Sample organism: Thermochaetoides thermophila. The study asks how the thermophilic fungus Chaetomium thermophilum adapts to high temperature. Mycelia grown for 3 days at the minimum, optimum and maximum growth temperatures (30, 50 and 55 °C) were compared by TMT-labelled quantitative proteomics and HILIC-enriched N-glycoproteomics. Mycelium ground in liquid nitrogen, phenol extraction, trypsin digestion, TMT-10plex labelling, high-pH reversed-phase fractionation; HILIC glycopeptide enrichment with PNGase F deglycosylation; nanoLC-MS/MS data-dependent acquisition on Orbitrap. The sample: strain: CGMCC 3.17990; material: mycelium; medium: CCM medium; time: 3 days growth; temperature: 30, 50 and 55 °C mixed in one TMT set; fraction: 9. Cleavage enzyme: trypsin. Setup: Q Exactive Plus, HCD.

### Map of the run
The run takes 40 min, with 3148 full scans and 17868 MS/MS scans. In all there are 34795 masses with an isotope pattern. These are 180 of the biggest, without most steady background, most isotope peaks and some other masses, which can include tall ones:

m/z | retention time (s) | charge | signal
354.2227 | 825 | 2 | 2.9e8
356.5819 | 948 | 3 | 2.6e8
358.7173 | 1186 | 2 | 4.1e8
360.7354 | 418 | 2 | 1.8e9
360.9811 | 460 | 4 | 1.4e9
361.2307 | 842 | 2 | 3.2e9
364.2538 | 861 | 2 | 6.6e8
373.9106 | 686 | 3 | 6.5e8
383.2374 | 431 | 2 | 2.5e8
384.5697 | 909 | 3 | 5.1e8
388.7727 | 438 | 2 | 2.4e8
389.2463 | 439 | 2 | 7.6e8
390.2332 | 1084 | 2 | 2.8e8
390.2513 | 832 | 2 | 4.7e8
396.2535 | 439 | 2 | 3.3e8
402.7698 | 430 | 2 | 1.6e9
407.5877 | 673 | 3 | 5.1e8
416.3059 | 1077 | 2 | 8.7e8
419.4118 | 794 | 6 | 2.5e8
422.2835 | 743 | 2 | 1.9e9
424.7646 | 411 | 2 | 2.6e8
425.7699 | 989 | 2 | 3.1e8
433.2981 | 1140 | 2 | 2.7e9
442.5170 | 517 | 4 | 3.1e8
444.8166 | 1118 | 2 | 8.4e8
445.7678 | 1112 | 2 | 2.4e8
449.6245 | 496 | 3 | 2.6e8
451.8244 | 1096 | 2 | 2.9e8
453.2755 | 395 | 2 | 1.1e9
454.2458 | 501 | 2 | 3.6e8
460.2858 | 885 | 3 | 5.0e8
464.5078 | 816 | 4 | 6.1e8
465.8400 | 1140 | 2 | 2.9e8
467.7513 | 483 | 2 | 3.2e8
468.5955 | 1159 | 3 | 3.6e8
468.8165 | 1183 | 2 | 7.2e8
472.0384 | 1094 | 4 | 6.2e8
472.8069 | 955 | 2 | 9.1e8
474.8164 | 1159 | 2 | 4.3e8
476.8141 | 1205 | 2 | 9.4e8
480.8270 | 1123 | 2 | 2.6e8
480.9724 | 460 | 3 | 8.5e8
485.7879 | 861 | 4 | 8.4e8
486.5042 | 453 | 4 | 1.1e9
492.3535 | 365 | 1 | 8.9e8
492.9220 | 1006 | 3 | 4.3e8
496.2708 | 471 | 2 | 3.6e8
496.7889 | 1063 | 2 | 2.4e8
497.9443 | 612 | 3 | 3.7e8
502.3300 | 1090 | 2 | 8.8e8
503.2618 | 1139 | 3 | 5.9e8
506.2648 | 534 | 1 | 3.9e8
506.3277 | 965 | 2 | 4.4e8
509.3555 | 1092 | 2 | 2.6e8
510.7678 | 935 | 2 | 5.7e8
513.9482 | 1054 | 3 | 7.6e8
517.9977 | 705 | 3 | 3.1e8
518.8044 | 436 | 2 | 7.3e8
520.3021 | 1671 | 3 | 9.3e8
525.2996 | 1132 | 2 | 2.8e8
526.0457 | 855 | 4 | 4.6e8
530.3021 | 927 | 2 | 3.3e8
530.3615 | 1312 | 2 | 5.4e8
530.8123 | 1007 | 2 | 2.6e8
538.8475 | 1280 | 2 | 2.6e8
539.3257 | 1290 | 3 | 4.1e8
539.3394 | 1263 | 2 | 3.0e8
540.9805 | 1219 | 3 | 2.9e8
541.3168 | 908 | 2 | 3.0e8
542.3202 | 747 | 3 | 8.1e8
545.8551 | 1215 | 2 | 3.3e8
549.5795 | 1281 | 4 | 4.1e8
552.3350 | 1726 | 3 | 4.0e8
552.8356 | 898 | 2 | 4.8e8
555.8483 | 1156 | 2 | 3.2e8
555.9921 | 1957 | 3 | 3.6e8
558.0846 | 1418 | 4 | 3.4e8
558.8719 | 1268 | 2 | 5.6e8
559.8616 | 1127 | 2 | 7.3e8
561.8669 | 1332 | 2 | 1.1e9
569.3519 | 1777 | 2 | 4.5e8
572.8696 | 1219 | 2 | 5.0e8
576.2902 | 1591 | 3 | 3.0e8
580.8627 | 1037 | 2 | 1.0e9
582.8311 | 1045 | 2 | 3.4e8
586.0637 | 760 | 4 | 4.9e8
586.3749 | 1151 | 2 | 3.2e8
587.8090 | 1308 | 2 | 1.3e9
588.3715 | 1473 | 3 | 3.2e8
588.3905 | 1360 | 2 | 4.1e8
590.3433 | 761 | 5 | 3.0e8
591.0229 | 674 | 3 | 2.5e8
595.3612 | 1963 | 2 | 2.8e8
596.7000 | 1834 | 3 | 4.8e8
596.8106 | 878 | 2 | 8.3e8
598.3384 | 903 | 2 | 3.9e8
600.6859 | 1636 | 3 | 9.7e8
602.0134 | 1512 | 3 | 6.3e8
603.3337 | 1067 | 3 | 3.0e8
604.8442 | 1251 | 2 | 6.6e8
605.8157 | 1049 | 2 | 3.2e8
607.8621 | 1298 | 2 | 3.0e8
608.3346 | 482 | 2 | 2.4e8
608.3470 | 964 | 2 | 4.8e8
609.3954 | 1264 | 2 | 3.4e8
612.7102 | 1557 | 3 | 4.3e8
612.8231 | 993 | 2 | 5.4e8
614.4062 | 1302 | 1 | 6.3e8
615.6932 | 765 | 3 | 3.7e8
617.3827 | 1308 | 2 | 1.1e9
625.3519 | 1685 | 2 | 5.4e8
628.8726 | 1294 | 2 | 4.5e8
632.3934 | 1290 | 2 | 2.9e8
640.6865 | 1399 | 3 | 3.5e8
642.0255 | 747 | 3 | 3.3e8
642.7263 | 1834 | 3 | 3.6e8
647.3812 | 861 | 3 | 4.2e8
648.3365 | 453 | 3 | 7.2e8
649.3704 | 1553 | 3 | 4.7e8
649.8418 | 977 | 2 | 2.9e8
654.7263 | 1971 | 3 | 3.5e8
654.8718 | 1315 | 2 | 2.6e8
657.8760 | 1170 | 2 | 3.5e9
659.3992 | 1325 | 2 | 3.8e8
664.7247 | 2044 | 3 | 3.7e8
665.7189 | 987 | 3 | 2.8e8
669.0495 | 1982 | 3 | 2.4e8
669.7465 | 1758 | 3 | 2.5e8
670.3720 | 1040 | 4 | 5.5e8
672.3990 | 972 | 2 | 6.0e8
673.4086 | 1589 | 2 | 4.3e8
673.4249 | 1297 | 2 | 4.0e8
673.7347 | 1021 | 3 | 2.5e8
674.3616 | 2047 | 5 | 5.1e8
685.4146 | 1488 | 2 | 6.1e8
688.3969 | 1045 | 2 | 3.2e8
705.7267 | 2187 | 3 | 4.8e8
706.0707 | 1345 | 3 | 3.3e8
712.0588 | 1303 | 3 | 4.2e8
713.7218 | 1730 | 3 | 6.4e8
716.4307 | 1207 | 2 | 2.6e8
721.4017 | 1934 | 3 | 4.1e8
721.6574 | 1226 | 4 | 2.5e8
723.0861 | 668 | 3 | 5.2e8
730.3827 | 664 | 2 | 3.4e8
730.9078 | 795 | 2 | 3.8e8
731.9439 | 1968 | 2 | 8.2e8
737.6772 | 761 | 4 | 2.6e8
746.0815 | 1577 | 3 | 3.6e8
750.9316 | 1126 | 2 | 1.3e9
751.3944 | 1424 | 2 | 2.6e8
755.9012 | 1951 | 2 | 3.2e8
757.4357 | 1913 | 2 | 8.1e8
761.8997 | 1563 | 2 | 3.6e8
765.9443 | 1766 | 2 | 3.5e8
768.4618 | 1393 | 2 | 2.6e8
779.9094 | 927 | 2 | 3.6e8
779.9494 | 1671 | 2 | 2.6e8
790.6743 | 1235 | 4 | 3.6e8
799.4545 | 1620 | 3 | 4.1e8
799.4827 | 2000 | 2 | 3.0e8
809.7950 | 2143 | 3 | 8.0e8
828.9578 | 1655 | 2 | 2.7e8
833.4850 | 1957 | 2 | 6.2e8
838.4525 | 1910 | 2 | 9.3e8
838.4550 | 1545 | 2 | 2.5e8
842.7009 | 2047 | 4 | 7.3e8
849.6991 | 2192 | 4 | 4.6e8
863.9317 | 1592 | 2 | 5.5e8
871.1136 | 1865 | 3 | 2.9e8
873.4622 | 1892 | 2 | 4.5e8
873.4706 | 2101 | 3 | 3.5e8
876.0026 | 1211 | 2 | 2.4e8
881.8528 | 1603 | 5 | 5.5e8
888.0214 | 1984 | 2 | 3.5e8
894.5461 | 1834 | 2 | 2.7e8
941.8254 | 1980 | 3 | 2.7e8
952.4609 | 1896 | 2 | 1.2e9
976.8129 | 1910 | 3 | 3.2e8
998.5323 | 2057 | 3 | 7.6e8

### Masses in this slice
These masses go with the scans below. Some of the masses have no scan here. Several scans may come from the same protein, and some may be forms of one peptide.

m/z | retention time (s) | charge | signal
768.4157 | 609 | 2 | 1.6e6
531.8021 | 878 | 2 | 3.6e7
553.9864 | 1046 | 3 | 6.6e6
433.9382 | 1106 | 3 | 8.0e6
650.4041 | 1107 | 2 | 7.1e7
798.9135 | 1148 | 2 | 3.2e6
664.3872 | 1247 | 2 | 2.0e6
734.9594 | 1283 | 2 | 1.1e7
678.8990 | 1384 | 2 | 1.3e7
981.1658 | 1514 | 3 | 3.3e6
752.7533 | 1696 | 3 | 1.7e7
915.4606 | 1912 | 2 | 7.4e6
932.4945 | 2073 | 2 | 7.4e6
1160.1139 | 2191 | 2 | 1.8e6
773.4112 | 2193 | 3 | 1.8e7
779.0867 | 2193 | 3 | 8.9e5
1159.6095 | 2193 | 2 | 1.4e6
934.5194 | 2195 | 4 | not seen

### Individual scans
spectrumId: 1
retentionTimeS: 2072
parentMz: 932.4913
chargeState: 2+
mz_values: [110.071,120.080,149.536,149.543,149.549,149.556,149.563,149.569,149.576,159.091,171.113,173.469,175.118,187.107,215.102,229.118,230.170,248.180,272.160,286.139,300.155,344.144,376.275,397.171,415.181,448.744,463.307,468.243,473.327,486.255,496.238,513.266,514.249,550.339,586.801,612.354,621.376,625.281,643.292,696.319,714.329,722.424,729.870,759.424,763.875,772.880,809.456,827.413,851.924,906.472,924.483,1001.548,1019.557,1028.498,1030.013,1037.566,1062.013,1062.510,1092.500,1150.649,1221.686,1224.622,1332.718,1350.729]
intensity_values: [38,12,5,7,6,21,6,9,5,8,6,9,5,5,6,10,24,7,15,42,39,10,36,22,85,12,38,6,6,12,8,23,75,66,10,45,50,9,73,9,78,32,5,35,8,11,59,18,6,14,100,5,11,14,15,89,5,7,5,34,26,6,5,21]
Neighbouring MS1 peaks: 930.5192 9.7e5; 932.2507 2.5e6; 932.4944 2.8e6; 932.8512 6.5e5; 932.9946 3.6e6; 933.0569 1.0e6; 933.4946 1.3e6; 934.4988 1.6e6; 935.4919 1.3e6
Assigned peaks:
internal-GL	171.113
internal-DV-CO	187.107
internal-DV	215.102
internal-LD	229.118
intact tag	230.170
a3+	272.160
internal-GLD	286.139
b3+	300.155
internal-DVE	344.144
y1+	376.275
b4-H2O+	397.171
b4+	415.181
y2+	463.307
a5+	486.255
b5-H2O+	496.238
b5+	514.249
y3+	550.339
y4+	621.376
b6-H2O+	625.281
b6+	643.292
b7-H2O+	696.319
b7+	714.329
y5+	722.424
y6+	809.456
b8+	827.413
y7-H2O+	906.472
y7+	924.483
y8-H2O+	1019.557
y8+	1037.566
y9+	1150.649
y10+	1221.686
y11-H2O+	1332.718
y11+	1350.729
Possible identities:
* [Acetyl]-SGLDVEALLDSTASSK[TMT6plex] 99%
Protein: RNA splicing factor (Pad-1)-like protein (CTHT_0006960, G0RYJ9, Chaetomium thermophilum)

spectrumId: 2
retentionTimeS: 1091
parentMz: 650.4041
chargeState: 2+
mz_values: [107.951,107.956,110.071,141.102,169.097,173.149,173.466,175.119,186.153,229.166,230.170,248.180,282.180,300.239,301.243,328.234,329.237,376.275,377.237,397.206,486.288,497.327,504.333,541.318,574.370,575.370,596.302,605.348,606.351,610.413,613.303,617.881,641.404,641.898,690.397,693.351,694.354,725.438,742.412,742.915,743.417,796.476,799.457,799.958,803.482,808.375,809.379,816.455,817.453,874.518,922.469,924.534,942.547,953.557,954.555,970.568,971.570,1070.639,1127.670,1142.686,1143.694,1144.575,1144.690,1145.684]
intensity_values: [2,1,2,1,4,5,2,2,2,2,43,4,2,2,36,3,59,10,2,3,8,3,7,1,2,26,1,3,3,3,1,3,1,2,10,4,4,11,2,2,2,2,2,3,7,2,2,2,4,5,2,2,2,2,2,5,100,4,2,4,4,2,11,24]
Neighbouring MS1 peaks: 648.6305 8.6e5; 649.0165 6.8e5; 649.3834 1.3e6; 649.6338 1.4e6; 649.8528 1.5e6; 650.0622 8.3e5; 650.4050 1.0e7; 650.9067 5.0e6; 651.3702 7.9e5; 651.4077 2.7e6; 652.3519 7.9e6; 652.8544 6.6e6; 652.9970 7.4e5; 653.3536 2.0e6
Assigned peaks:
internal-PA-CO	141.102
internal-PA	169.097
intact tag	230.170
internal-PAL	282.180
a1+	301.243
b1+	329.237
y1+	376.275
internal-PALD	397.206
y7++	486.288
b3+	497.327
y2+	504.333
y3+	575.370
internal-PALDAQ	596.302
b4+	610.413
prec-H2O++	641.404
y4+	690.397
b5+	725.438
b6+	796.476
y5+	803.482
y6+	874.518
b7+	924.534
y7-H2O+	953.557
y7-H2O+ iso1	954.555
y7+	971.570
Possible identities:
* [TMT6plex]-VPALDAQK[TMT6plex] 99%
Protein: Uncharacterized protein (CTHT_0044120, G0S908, Chaetomium thermophilum)

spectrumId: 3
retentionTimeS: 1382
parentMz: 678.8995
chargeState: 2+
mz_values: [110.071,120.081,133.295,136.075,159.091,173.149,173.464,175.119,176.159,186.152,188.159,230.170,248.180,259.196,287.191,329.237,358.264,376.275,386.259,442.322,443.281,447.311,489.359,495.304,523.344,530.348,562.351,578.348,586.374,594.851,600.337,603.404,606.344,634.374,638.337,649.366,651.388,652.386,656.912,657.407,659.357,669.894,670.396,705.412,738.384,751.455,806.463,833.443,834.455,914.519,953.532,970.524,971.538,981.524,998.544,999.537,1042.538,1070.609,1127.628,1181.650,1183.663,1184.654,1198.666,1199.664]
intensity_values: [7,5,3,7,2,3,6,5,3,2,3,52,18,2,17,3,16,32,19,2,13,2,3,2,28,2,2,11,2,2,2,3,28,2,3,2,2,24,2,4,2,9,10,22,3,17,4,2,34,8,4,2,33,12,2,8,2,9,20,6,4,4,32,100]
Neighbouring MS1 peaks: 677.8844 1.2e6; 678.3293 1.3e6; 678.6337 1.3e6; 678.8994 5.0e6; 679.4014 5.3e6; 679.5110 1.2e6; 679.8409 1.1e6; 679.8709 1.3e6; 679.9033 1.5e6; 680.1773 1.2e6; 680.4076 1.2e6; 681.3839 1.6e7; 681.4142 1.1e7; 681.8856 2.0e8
Assigned peaks:
imm F	120.081
imm Y	136.075
intact tag	230.170
a1+	259.196
b1+	287.191
a2+	358.264
y1+	376.275
b2+	386.259
b3+	443.281
y2+	523.344
a4+	578.348
b4+	606.344
y3-H2O+	634.374
y3+	652.386
prec-H2O++	669.894
prec-H2O++ iso1	670.396
b5+	705.412
y4+	751.455
a6+	806.463
b6+	834.455
y5+	914.519
y6-H2O+	953.532
y6+	971.538
b7+	981.524
y7+	1070.609
Possible identities:
* [TMT6plex]-GVGYVEFK[TMT6plex] 99%
Protein: RNA splicing factor (Pad-1)-like protein (CTHT_0006960, G0RYJ9, Chaetomium thermophilum)

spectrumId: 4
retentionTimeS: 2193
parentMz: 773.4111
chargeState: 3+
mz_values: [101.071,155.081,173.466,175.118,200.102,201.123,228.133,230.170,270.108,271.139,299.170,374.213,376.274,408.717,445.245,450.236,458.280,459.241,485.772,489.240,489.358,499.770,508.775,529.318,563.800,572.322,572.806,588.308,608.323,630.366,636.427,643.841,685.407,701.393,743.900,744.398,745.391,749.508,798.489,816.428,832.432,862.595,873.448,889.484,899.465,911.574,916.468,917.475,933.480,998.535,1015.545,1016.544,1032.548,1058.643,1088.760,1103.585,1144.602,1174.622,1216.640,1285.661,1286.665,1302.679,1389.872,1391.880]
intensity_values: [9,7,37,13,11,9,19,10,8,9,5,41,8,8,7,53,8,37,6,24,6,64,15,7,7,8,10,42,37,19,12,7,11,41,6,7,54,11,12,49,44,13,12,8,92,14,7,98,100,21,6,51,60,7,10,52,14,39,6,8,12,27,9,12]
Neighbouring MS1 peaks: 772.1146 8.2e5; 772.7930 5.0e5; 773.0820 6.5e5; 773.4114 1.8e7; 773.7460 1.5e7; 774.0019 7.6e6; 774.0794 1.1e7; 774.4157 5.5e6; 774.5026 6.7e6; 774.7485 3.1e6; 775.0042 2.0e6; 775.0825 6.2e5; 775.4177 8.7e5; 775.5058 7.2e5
Assigned peaks:
imm Q	101.071
y1+	175.118
internal-QA	200.102
internal-TV	201.123
internal-VQ	228.133
intact tag	230.170
internal-QAA	271.139
internal-VQA	299.170
y3+	374.213
internal-VTML	445.245
b2+	458.280
y4+	489.240
b3+	529.318
y5+	588.308
b4+	630.366
y6+	701.393
b5+	745.391
b6+	816.428
y7+	832.432
a7+	889.484
b7-H2O+	899.465
b7+	917.475
y8+	933.480
b8-H2O+	998.535
b8+	1016.544
y9+	1032.548
y10+	1103.585
b9+	1144.602
y11+	1174.622
y12-NH3+	1285.661
b11+	1286.665
y12+	1302.679
Possible identities:
* [TMT6plex]-LDATDATVQAAVTMLVDQAR 99%
Protein: Clr5 domain-containing protein (CTHT_0000340, G0RXT7, Chaetomium thermophilum)
Probable co-eluting peptide: [TMT6plex]-NDLILLFLK[TMT6plex]/2 at m/z 774.00, with y1+ 376.274, b2+ 459.241, y2+ 489.358, b3+ 572.322, y3+ 636.427, b4+ 685.407, y4+ 749.508, b5+ 798.489, y5+ 862.595, b6+ 911.574, b7+ 1058.643, y7+ 1088.760

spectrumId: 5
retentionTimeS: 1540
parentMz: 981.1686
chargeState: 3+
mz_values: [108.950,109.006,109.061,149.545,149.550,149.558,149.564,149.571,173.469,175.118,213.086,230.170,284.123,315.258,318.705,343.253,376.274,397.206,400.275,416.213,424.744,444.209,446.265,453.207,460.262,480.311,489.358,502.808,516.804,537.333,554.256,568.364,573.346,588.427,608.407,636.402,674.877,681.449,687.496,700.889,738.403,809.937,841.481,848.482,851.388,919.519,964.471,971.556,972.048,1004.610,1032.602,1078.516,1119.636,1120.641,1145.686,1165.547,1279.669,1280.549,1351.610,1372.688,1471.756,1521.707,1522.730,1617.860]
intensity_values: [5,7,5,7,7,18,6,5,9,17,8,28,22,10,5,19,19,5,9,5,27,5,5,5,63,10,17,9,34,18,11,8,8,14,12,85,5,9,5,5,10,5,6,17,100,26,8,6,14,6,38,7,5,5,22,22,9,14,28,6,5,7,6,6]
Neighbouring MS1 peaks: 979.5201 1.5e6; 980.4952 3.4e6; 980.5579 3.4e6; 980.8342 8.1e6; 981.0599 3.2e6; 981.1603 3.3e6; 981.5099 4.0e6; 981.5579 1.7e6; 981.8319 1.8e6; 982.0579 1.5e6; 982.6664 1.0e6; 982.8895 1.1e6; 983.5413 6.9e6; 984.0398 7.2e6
Assigned peaks:
y1+	175.118
internal-PD	213.086
intact tag	230.170
internal-PDA	284.123
a1+	315.258
b4++	318.705
b1+	343.253
internal-PDAL	397.206
b6++	424.744
y3+	453.207
b7++	460.262
b2+	480.311
b8++	516.804
b3+	537.333
y4+	554.256
b9++	573.346
a4+	608.407
b4+	636.402
b12-H2O++	700.889
b13++	738.403
b6+	848.482
y7+	851.388
b7+	919.519
y8+	964.471
a8+	1004.610
b8+	1032.602
y9+	1078.516
b9+	1145.686
y10+	1165.547
y12+	1351.610
y14+	1521.707
Possible identities:
* [TMT6plex]-IHGVPDALIN[Deamidated]SAGIADSNIPAETYDR with an M+2 precursor 90%
Protein: Uncharacterized protein (CTHT_0044120, G0S908, Chaetomium thermophilum)

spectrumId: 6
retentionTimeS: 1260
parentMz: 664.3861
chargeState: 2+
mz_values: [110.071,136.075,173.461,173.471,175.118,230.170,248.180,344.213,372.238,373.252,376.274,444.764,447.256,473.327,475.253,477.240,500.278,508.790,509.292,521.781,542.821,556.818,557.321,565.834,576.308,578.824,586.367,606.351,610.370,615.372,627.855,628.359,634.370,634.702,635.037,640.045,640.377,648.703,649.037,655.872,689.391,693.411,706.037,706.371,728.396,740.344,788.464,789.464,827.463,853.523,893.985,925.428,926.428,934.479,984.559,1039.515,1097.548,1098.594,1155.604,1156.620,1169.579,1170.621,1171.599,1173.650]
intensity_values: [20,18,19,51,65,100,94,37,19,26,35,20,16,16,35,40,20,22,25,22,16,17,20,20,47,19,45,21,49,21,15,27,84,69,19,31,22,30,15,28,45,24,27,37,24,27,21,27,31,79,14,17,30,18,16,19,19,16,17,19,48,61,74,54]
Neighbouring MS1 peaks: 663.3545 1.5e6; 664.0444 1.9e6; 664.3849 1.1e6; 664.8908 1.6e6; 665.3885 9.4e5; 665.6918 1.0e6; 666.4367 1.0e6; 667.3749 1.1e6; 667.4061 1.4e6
Assigned peaks:
y1+	175.118
intact tag	230.170
b1+	344.213
a2+	447.256
b2+	475.253
prec-NH3++	655.872
b5+	728.396
b6+	827.463
y9+	853.523
y10+	984.559
Possible identities:
* [TMT6plex]-NMPGVVIAAAR 75%
* something else 25%
Protein: dihydroxy-acid dehydratase (CTHT_0072480, G0SFX4, Chaetomium thermophilum), if the peptide is right

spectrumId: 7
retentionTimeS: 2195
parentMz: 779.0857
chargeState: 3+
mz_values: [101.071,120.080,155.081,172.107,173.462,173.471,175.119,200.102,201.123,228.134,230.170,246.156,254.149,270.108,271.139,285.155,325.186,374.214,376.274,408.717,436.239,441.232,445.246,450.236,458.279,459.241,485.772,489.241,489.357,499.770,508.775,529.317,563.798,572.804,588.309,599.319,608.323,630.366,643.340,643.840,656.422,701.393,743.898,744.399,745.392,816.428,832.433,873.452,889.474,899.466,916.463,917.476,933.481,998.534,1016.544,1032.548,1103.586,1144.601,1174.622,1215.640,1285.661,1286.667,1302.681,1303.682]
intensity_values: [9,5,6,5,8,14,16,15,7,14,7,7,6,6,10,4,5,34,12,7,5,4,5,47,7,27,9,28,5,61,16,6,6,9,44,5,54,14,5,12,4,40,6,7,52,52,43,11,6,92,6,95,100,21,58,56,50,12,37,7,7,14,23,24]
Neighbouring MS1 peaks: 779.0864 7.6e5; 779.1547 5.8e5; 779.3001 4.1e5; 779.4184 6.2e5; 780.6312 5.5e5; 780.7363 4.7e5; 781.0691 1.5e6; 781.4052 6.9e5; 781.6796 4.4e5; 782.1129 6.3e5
Assigned peaks:
imm Q	101.071
internal-QA-CO	172.107
y1+	175.119
internal-QA	200.102
internal-TV	201.123
internal-VQ	228.134
intact tag	230.170
y2+	246.156
internal-QAA	271.139
y3+	374.214
b2+	458.279
y4+	489.241
b3+	529.317
y5+	588.309
b4+	630.366
y6+	701.393
b5+	745.392
b6+	816.428
b7-H2O+	899.466
b7+	917.476
b8-H2O+	998.534
b8+	1016.544
b9+	1144.601
b10+	1215.640
b11+	1286.667
Possible identities:
* [TMT6plex]-LDATDATVQAAVTM[Oxidation]LVDQAR with an M+1 precursor 90%
Protein: Clr5 domain-containing protein (CTHT_0000340, G0RXT7, Chaetomium thermophilum)

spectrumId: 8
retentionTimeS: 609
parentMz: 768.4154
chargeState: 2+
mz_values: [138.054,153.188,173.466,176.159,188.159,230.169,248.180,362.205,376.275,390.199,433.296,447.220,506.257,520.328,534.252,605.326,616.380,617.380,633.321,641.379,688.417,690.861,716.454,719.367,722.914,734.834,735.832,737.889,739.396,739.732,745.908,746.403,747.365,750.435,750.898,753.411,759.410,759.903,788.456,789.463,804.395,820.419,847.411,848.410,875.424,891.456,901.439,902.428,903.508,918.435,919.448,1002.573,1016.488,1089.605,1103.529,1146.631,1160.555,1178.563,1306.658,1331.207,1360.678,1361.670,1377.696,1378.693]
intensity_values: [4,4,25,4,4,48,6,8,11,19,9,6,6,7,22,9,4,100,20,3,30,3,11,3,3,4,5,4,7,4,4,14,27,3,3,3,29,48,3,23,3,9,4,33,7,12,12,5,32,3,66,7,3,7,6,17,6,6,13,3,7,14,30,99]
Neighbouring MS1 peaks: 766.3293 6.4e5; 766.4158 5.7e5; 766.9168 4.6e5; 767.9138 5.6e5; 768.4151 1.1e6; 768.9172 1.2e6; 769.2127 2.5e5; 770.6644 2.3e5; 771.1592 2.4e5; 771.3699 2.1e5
Assigned peaks:
intact tag	230.169
a1+	362.205
y1+	376.275
b1+	390.199
y2+	433.296
b2+	447.220
a3+	506.257
y3+	520.328
b3+	534.252
a4+	605.326
y4+	617.380
b4+	633.321
y5+	688.417
a5+	719.367
b5+	747.365
prec-H2O++	759.410
prec-NH3++	759.903
y6+	789.463
a6+	820.419
b6+	848.410
a7+	891.456
b7-H2O+	901.439
b7-NH3+	902.428
y7+	903.508
b7+	919.448
y8+	1002.573
y9+	1089.605
b9+	1103.529
y10+	1146.631
b10+	1160.555
Possible identities:
* [TMT6plex]-C[Carbamidomethyl]GSVNTAPSGK[TMT6plex] 99%
Protein: Uncharacterized protein (CTHT_0046820, G0S9R2, Chaetomium thermophilum)

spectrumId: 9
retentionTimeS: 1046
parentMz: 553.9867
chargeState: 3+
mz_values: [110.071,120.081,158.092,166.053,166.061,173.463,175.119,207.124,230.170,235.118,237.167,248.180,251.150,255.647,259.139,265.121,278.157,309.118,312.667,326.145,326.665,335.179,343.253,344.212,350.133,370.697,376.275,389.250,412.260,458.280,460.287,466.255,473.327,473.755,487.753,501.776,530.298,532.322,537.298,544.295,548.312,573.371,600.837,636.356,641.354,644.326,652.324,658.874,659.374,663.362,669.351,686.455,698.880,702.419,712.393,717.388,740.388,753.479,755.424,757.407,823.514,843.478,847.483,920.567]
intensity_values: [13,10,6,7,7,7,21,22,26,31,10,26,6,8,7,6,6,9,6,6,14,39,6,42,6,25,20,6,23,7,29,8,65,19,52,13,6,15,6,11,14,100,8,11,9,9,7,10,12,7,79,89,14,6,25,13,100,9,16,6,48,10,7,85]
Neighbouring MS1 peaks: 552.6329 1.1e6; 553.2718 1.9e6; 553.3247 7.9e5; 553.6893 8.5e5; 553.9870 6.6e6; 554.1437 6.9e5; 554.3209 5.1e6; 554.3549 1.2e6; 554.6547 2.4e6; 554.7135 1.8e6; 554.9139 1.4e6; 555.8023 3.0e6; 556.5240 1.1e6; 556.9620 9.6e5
Assigned peaks:
imm H	110.071
y1-NH3+	158.092
y1+	175.119
internal-PH-CO	207.124
intact tag	230.170
internal-PH	235.118
internal-HI	251.150
y2-NH3+	259.139
internal-PNN	326.145
b1+	344.212
y3+	389.250
y7++	412.260
y4+	460.287
b7++	487.753
internal-PHILA	532.322
b3-H2O+	537.298
b8++	544.295
prec-NH3+++	548.312
y5+	573.371
b9++	600.837
b10++	636.356
a4+	641.354
b4-NH3+	652.324
y12++	658.874
y12++ iso1	659.374
b4+	669.351
y6+	686.455
a5+	712.393
b5+	740.388
y7+	823.514
y8+	920.567
Possible identities:
* [TMT6plex]-NPNNAPHILALTR 99%
Protein: NmrA-like domain-containing protein (CTHT_0019810, G0S363, Chaetomium thermophilum)

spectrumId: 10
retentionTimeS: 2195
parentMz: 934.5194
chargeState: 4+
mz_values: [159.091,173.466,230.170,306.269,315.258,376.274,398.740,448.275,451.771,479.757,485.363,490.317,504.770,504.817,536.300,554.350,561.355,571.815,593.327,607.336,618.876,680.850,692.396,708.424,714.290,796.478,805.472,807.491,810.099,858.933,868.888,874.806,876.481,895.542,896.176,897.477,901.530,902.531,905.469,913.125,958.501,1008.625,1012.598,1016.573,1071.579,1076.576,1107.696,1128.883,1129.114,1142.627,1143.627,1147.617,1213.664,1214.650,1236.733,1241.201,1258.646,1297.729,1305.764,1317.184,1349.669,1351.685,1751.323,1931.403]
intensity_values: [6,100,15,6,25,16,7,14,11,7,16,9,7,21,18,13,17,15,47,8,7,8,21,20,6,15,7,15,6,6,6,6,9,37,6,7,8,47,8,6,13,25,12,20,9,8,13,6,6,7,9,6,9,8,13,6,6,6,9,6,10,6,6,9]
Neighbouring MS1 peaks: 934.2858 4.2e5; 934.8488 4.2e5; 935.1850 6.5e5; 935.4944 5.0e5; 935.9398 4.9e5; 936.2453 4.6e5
Assigned peaks:
intact tag	230.170
a1+	315.258
y1+	376.274
y2+	490.317
b3-H2O+	554.350
y3+	561.355
y4+	708.424
y5+	807.491
b7+	958.501
b8+	1071.579
b9+	1142.627
b9+ iso1	1143.627
b10+	1213.664
b18-NH3++	1214.650
b21++	1351.685
Possible identities:
* [TMT6plex]-LQTAADELAAM[Oxidation]LNEEELK[TMT6plex]DAALLVFANK[TMT6plex] 90%
Protein: Putative ADP-ribosylation factor (CTHT_0027120, G0S6W6, Chaetomium thermophilum)

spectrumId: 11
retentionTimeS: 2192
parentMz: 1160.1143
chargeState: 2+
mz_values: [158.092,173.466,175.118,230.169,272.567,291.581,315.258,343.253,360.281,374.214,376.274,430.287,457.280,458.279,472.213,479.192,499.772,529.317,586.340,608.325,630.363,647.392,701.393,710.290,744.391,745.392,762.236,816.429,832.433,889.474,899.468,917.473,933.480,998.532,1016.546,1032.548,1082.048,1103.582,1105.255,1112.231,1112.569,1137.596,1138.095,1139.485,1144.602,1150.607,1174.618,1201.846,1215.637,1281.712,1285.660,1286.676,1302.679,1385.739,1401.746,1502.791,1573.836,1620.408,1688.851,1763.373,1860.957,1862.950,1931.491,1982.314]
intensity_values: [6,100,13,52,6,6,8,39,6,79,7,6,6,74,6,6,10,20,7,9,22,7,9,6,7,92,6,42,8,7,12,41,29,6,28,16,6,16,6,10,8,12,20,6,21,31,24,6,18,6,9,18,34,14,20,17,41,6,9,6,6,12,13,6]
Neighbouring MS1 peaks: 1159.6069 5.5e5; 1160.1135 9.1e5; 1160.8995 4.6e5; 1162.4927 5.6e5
Assigned peaks:
y1-NH3+	158.092
y1+	175.118
intact tag	230.169
a1+	315.258
b1+	343.253
y3+	374.214
a2+	430.287
b2+	458.279
y4-NH3+	472.213
b3+	529.317
b4+	630.363
y6+	701.393
b5+	745.392
b6+	816.429
y7+	832.433
a7+	889.474
b7-H2O+	899.468
b7+	917.473
y8+	933.480
b8-H2O+	998.532
b8+	1016.546
y9+	1032.548
y10+	1103.582
b9+	1144.602
prec-H2O++	1150.607
y11+	1174.618
b10+	1215.637
y12-NH3+	1285.660
b11+	1286.676
y12+	1302.679
b12+	1385.739
y13+	1401.746
y14+	1502.791
y15+	1573.836
y16+	1688.851
y18+	1860.957
Possible identities:
* [TMT6plex]-LDATDATVQAAVTMLVDQAR with an M+1 precursor 99%
Protein: Clr5 domain-containing protein (CTHT_0000340, G0RXT7, Chaetomium thermophilum)

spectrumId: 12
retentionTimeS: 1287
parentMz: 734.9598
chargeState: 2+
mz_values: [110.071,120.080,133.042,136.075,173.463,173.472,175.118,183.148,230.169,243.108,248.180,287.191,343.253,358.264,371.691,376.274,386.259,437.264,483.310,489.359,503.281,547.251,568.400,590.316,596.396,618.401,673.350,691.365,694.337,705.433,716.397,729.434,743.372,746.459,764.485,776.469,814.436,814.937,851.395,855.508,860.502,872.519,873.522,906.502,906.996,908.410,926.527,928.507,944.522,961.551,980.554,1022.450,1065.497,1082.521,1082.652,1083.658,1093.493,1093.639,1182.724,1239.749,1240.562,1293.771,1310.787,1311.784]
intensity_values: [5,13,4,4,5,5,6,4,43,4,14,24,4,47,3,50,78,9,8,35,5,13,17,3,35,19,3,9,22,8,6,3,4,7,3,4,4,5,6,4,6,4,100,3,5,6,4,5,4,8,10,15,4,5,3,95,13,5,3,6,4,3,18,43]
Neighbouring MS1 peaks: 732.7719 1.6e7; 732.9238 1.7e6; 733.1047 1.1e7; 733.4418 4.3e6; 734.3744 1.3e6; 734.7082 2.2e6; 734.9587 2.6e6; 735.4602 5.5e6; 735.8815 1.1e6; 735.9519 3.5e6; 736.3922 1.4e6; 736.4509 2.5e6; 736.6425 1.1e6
Assigned peaks:
intact tag	230.169
b1+	287.191
a2+	358.264
y1+	376.274
b2+	386.259
y6++	437.264
b3+	483.310
y2+	489.359
a4+	568.400
b4+	596.396
y3+	618.401
y4+	705.433
b6+	764.485
y5+	776.469
y6-H2O+	855.508
y6+	873.522
b8+	980.554
y8+	1083.658
b9+	1093.639
y9+	1182.724
Possible identities:
* [TMT6plex]-GVPIPASEIK[TMT6plex] 99%
Protein: Uncharacterized protein (CTHT_0046820, G0S9R2, Chaetomium thermophilum)

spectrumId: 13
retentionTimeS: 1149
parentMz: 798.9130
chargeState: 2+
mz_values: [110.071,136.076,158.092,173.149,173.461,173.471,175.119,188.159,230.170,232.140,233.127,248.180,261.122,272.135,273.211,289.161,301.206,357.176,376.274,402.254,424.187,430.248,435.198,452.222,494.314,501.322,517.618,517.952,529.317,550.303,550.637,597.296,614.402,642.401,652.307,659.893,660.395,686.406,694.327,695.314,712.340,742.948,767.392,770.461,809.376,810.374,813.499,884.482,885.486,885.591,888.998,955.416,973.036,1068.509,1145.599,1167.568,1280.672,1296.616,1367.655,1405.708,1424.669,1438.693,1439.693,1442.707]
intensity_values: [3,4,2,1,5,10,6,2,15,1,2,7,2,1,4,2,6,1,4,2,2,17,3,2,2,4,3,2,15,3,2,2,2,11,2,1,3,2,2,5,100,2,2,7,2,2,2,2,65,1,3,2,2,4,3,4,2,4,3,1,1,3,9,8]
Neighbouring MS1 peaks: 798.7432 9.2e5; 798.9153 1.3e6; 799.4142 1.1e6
Assigned peaks:
imm Y	136.076
y1-NH3+	158.092
y1+	175.119
intact tag	230.170
y2+	232.140
internal-PY-CO	233.127
internal-PY	261.122
y3-NH3+	272.135
a1+	273.211
y3+	289.161
b1+	301.206
internal-IQD	357.176
a2+	402.254
internal-PYY	424.187
b2+	430.248
y4-NH3+	435.198
y4+	452.222
a3+	501.322
b3+	529.317
a4+	614.402
b4+	642.401
y6-NH3+	695.314
y6+	712.340
b5+	770.461
b6+	885.486
y8+	955.416
y9+	1068.509
b8+	1145.599
y10+	1167.568
y11+	1296.616
Possible identities:
* [TMT6plex]-AEVIQDPYYGGR 99%
Protein: Low molecular weight phosphotyrosine protein phosphatase-like protein (CTHT_0063890, G0SEI7, Chaetomium thermophilum)

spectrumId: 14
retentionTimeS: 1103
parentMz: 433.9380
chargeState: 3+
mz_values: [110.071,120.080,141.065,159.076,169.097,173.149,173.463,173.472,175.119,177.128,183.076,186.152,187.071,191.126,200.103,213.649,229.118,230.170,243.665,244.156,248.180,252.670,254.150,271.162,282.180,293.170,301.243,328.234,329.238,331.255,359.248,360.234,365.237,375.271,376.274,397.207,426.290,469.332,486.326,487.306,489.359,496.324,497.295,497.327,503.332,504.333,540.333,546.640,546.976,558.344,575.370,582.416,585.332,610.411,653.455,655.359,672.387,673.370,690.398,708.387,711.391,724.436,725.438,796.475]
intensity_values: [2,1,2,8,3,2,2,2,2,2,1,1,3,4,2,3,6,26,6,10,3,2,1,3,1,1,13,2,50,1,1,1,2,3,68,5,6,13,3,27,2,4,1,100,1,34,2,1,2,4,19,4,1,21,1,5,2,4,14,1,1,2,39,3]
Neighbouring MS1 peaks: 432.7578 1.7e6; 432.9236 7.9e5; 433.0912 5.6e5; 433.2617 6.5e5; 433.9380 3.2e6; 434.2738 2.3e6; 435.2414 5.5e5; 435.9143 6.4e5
The same neutral mass as scan 2, in a different charge state and at about the same time. Shared peaks include scan 2's b3+, b4+, b5+, b6+, y1+, y2+, y3+ and y4+.
Assigned peaks:
internal-DA-CO	159.076
internal-PA	169.097
internal-DA	187.071
internal-AQ	200.103
internal-LD	229.118
intact tag	230.170
y2-NH3++	244.156
y2++	252.670
internal-PAL	282.180
a1+	301.243
b1+	329.238
y1-NH3+	359.248
y1+	376.274
internal-PALD	397.207
b2+	426.290
a3+	469.332
y2-H2O+	486.326
y2-NH3+	487.306
b3+	497.327
y2+	504.333
y3-NH3+	558.344
y3+	575.370
a4+	582.416
b4+	610.411
y4-H2O+	672.387
y4-NH3+	673.370
y4+	690.398
b5+	725.438
b6+	796.475
Possible identities:
* [TMT6plex]-VPALDAQK[TMT6plex] 99%
Protein: Uncharacterized protein (CTHT_0044120, G0S908, Chaetomium thermophilum)

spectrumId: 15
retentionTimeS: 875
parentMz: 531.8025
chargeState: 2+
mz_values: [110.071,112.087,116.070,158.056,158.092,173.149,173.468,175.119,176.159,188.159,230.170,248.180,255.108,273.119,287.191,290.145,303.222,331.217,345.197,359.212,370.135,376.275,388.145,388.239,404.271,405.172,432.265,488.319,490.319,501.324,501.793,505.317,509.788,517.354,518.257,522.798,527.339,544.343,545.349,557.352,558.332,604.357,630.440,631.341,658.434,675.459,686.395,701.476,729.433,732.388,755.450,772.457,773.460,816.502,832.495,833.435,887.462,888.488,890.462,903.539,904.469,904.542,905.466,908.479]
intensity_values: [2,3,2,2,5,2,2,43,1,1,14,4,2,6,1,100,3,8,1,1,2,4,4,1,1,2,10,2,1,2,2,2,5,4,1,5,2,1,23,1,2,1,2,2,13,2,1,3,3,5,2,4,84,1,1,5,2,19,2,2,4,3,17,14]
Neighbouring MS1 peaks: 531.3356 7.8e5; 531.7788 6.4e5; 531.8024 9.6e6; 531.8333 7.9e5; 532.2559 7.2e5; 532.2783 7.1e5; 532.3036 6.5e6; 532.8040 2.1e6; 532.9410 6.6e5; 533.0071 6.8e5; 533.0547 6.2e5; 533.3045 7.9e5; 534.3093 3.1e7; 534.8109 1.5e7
Assigned peaks:
imm R-NH3	112.087
y1-NH3+	158.092
y1+	175.119
intact tag	230.170
y2-NH3+	273.119
y2+	290.145
a1+	303.222
b1+	331.217
y3-NH3+	388.145
a2+	404.271
y3+	405.172
b2+	432.265
a3+	517.354
y4+	518.257
prec-H2O++	522.798
b3-H2O+	527.339
b3+	545.349
a4+	630.440
y5+	631.341
b4+	658.434
y6+	732.388
b5-H2O+	755.450
b5+	773.460
b6+	888.488
Possible identities:
* [TMT6plex]-TTLIDDR 99%
Protein: Putative transport protein (CTHT_0049650, G0SBB7, Chaetomium thermophilum)

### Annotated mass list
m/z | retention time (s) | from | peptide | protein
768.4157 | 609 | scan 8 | [TMT6plex]-C[Carbamidomethyl]GSVNTAPSGK[TMT6plex] | Uncharacterized protein (G0S9R2)
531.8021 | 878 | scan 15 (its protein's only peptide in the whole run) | [TMT6plex]-TTLIDDR | Putative transport protein (G0SBB7) (rests on one peptide)
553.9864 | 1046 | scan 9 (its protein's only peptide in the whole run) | [TMT6plex]-NPNNAPHILALTR | NmrA-like domain-containing protein (G0S363) (rests on one peptide)
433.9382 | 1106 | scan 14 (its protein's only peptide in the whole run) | [TMT6plex]-VPALDAQK[TMT6plex] | Uncharacterized protein (G0S908) (rests on one peptide)
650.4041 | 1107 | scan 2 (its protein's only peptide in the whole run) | [TMT6plex]-VPALDAQK[TMT6plex] | Uncharacterized protein (G0S908) (rests on one peptide)
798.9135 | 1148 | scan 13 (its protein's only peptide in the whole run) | [TMT6plex]-AEVIQDPYYGGR | Low molecular weight phosphotyrosine protein phosphatase-like protein (G0SEI7) (rests on one peptide)
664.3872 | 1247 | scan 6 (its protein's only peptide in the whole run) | [TMT6plex]-NMPGVVIAAAR (uncertain) | dihydroxy-acid dehydratase (G0SFX4), if the peptide is right (rests on one peptide)
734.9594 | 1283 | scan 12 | [TMT6plex]-GVPIPASEIK[TMT6plex] | Uncharacterized protein (G0S9R2)
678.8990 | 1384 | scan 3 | [TMT6plex]-GVGYVEFK[TMT6plex] | RNA splicing factor (Pad-1)-like protein (G0RYJ9)
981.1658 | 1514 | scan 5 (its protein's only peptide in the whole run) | [TMT6plex]-IHGVPDALIN[Deamidated]SAGIADSNIPAETYDR with an M+2 precursor | Uncharacterized protein (G0S908) (rests on one peptide)
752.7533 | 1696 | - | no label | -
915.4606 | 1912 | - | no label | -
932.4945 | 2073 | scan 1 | [Acetyl]-SGLDVEALLDSTASSK[TMT6plex] | RNA splicing factor (Pad-1)-like protein (G0RYJ9)
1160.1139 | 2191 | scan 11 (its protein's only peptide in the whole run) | [TMT6plex]-LDATDATVQAAVTMLVDQAR with an M+1 precursor | Clr5 domain-containing protein (G0RXT7) (rests on one peptide)
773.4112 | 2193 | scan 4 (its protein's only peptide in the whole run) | [TMT6plex]-LDATDATVQAAVTMLVDQAR | Clr5 domain-containing protein (G0RXT7) (rests on one peptide)
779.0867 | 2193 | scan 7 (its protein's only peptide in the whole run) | [TMT6plex]-LDATDATVQAAVTM[Oxidation]LVDQAR with an M+1 precursor | Clr5 domain-containing protein (G0RXT7) (rests on one peptide)
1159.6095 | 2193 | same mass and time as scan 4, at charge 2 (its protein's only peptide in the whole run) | [TMT6plex]-LDATDATVQAAVTMLVDQAR | Clr5 domain-containing protein (G0RXT7) (rests on one peptide)
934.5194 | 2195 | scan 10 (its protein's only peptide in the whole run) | [TMT6plex]-LQTAADELAAM[Oxidation]LNEEELK[TMT6plex]DAALLVFANK[TMT6plex] | Putative ADP-ribosylation factor (G0S6W6) (rests on one peptide)

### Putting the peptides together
- Scans 1 and 3: 2 peptides of RNA splicing factor (Pad-1)-like protein (CTHT_0006960, G0RYJ9, Chaetomium thermophilum). These scans cover residues 2-17 and 272-279 of its 594 residues.
- Scans 2, 5 and 14: 2 peptides of Uncharacterized protein (CTHT_0044120, G0S908, Chaetomium thermophilum). These scans cover residues 161-186 and 280-287 of its 334 residues.
- Scans 8 and 12: 2 peptides of Uncharacterized protein (CTHT_0046820, G0S9R2, Chaetomium thermophilum). These scans cover residues 51-60 and 93-103 of its 259 residues.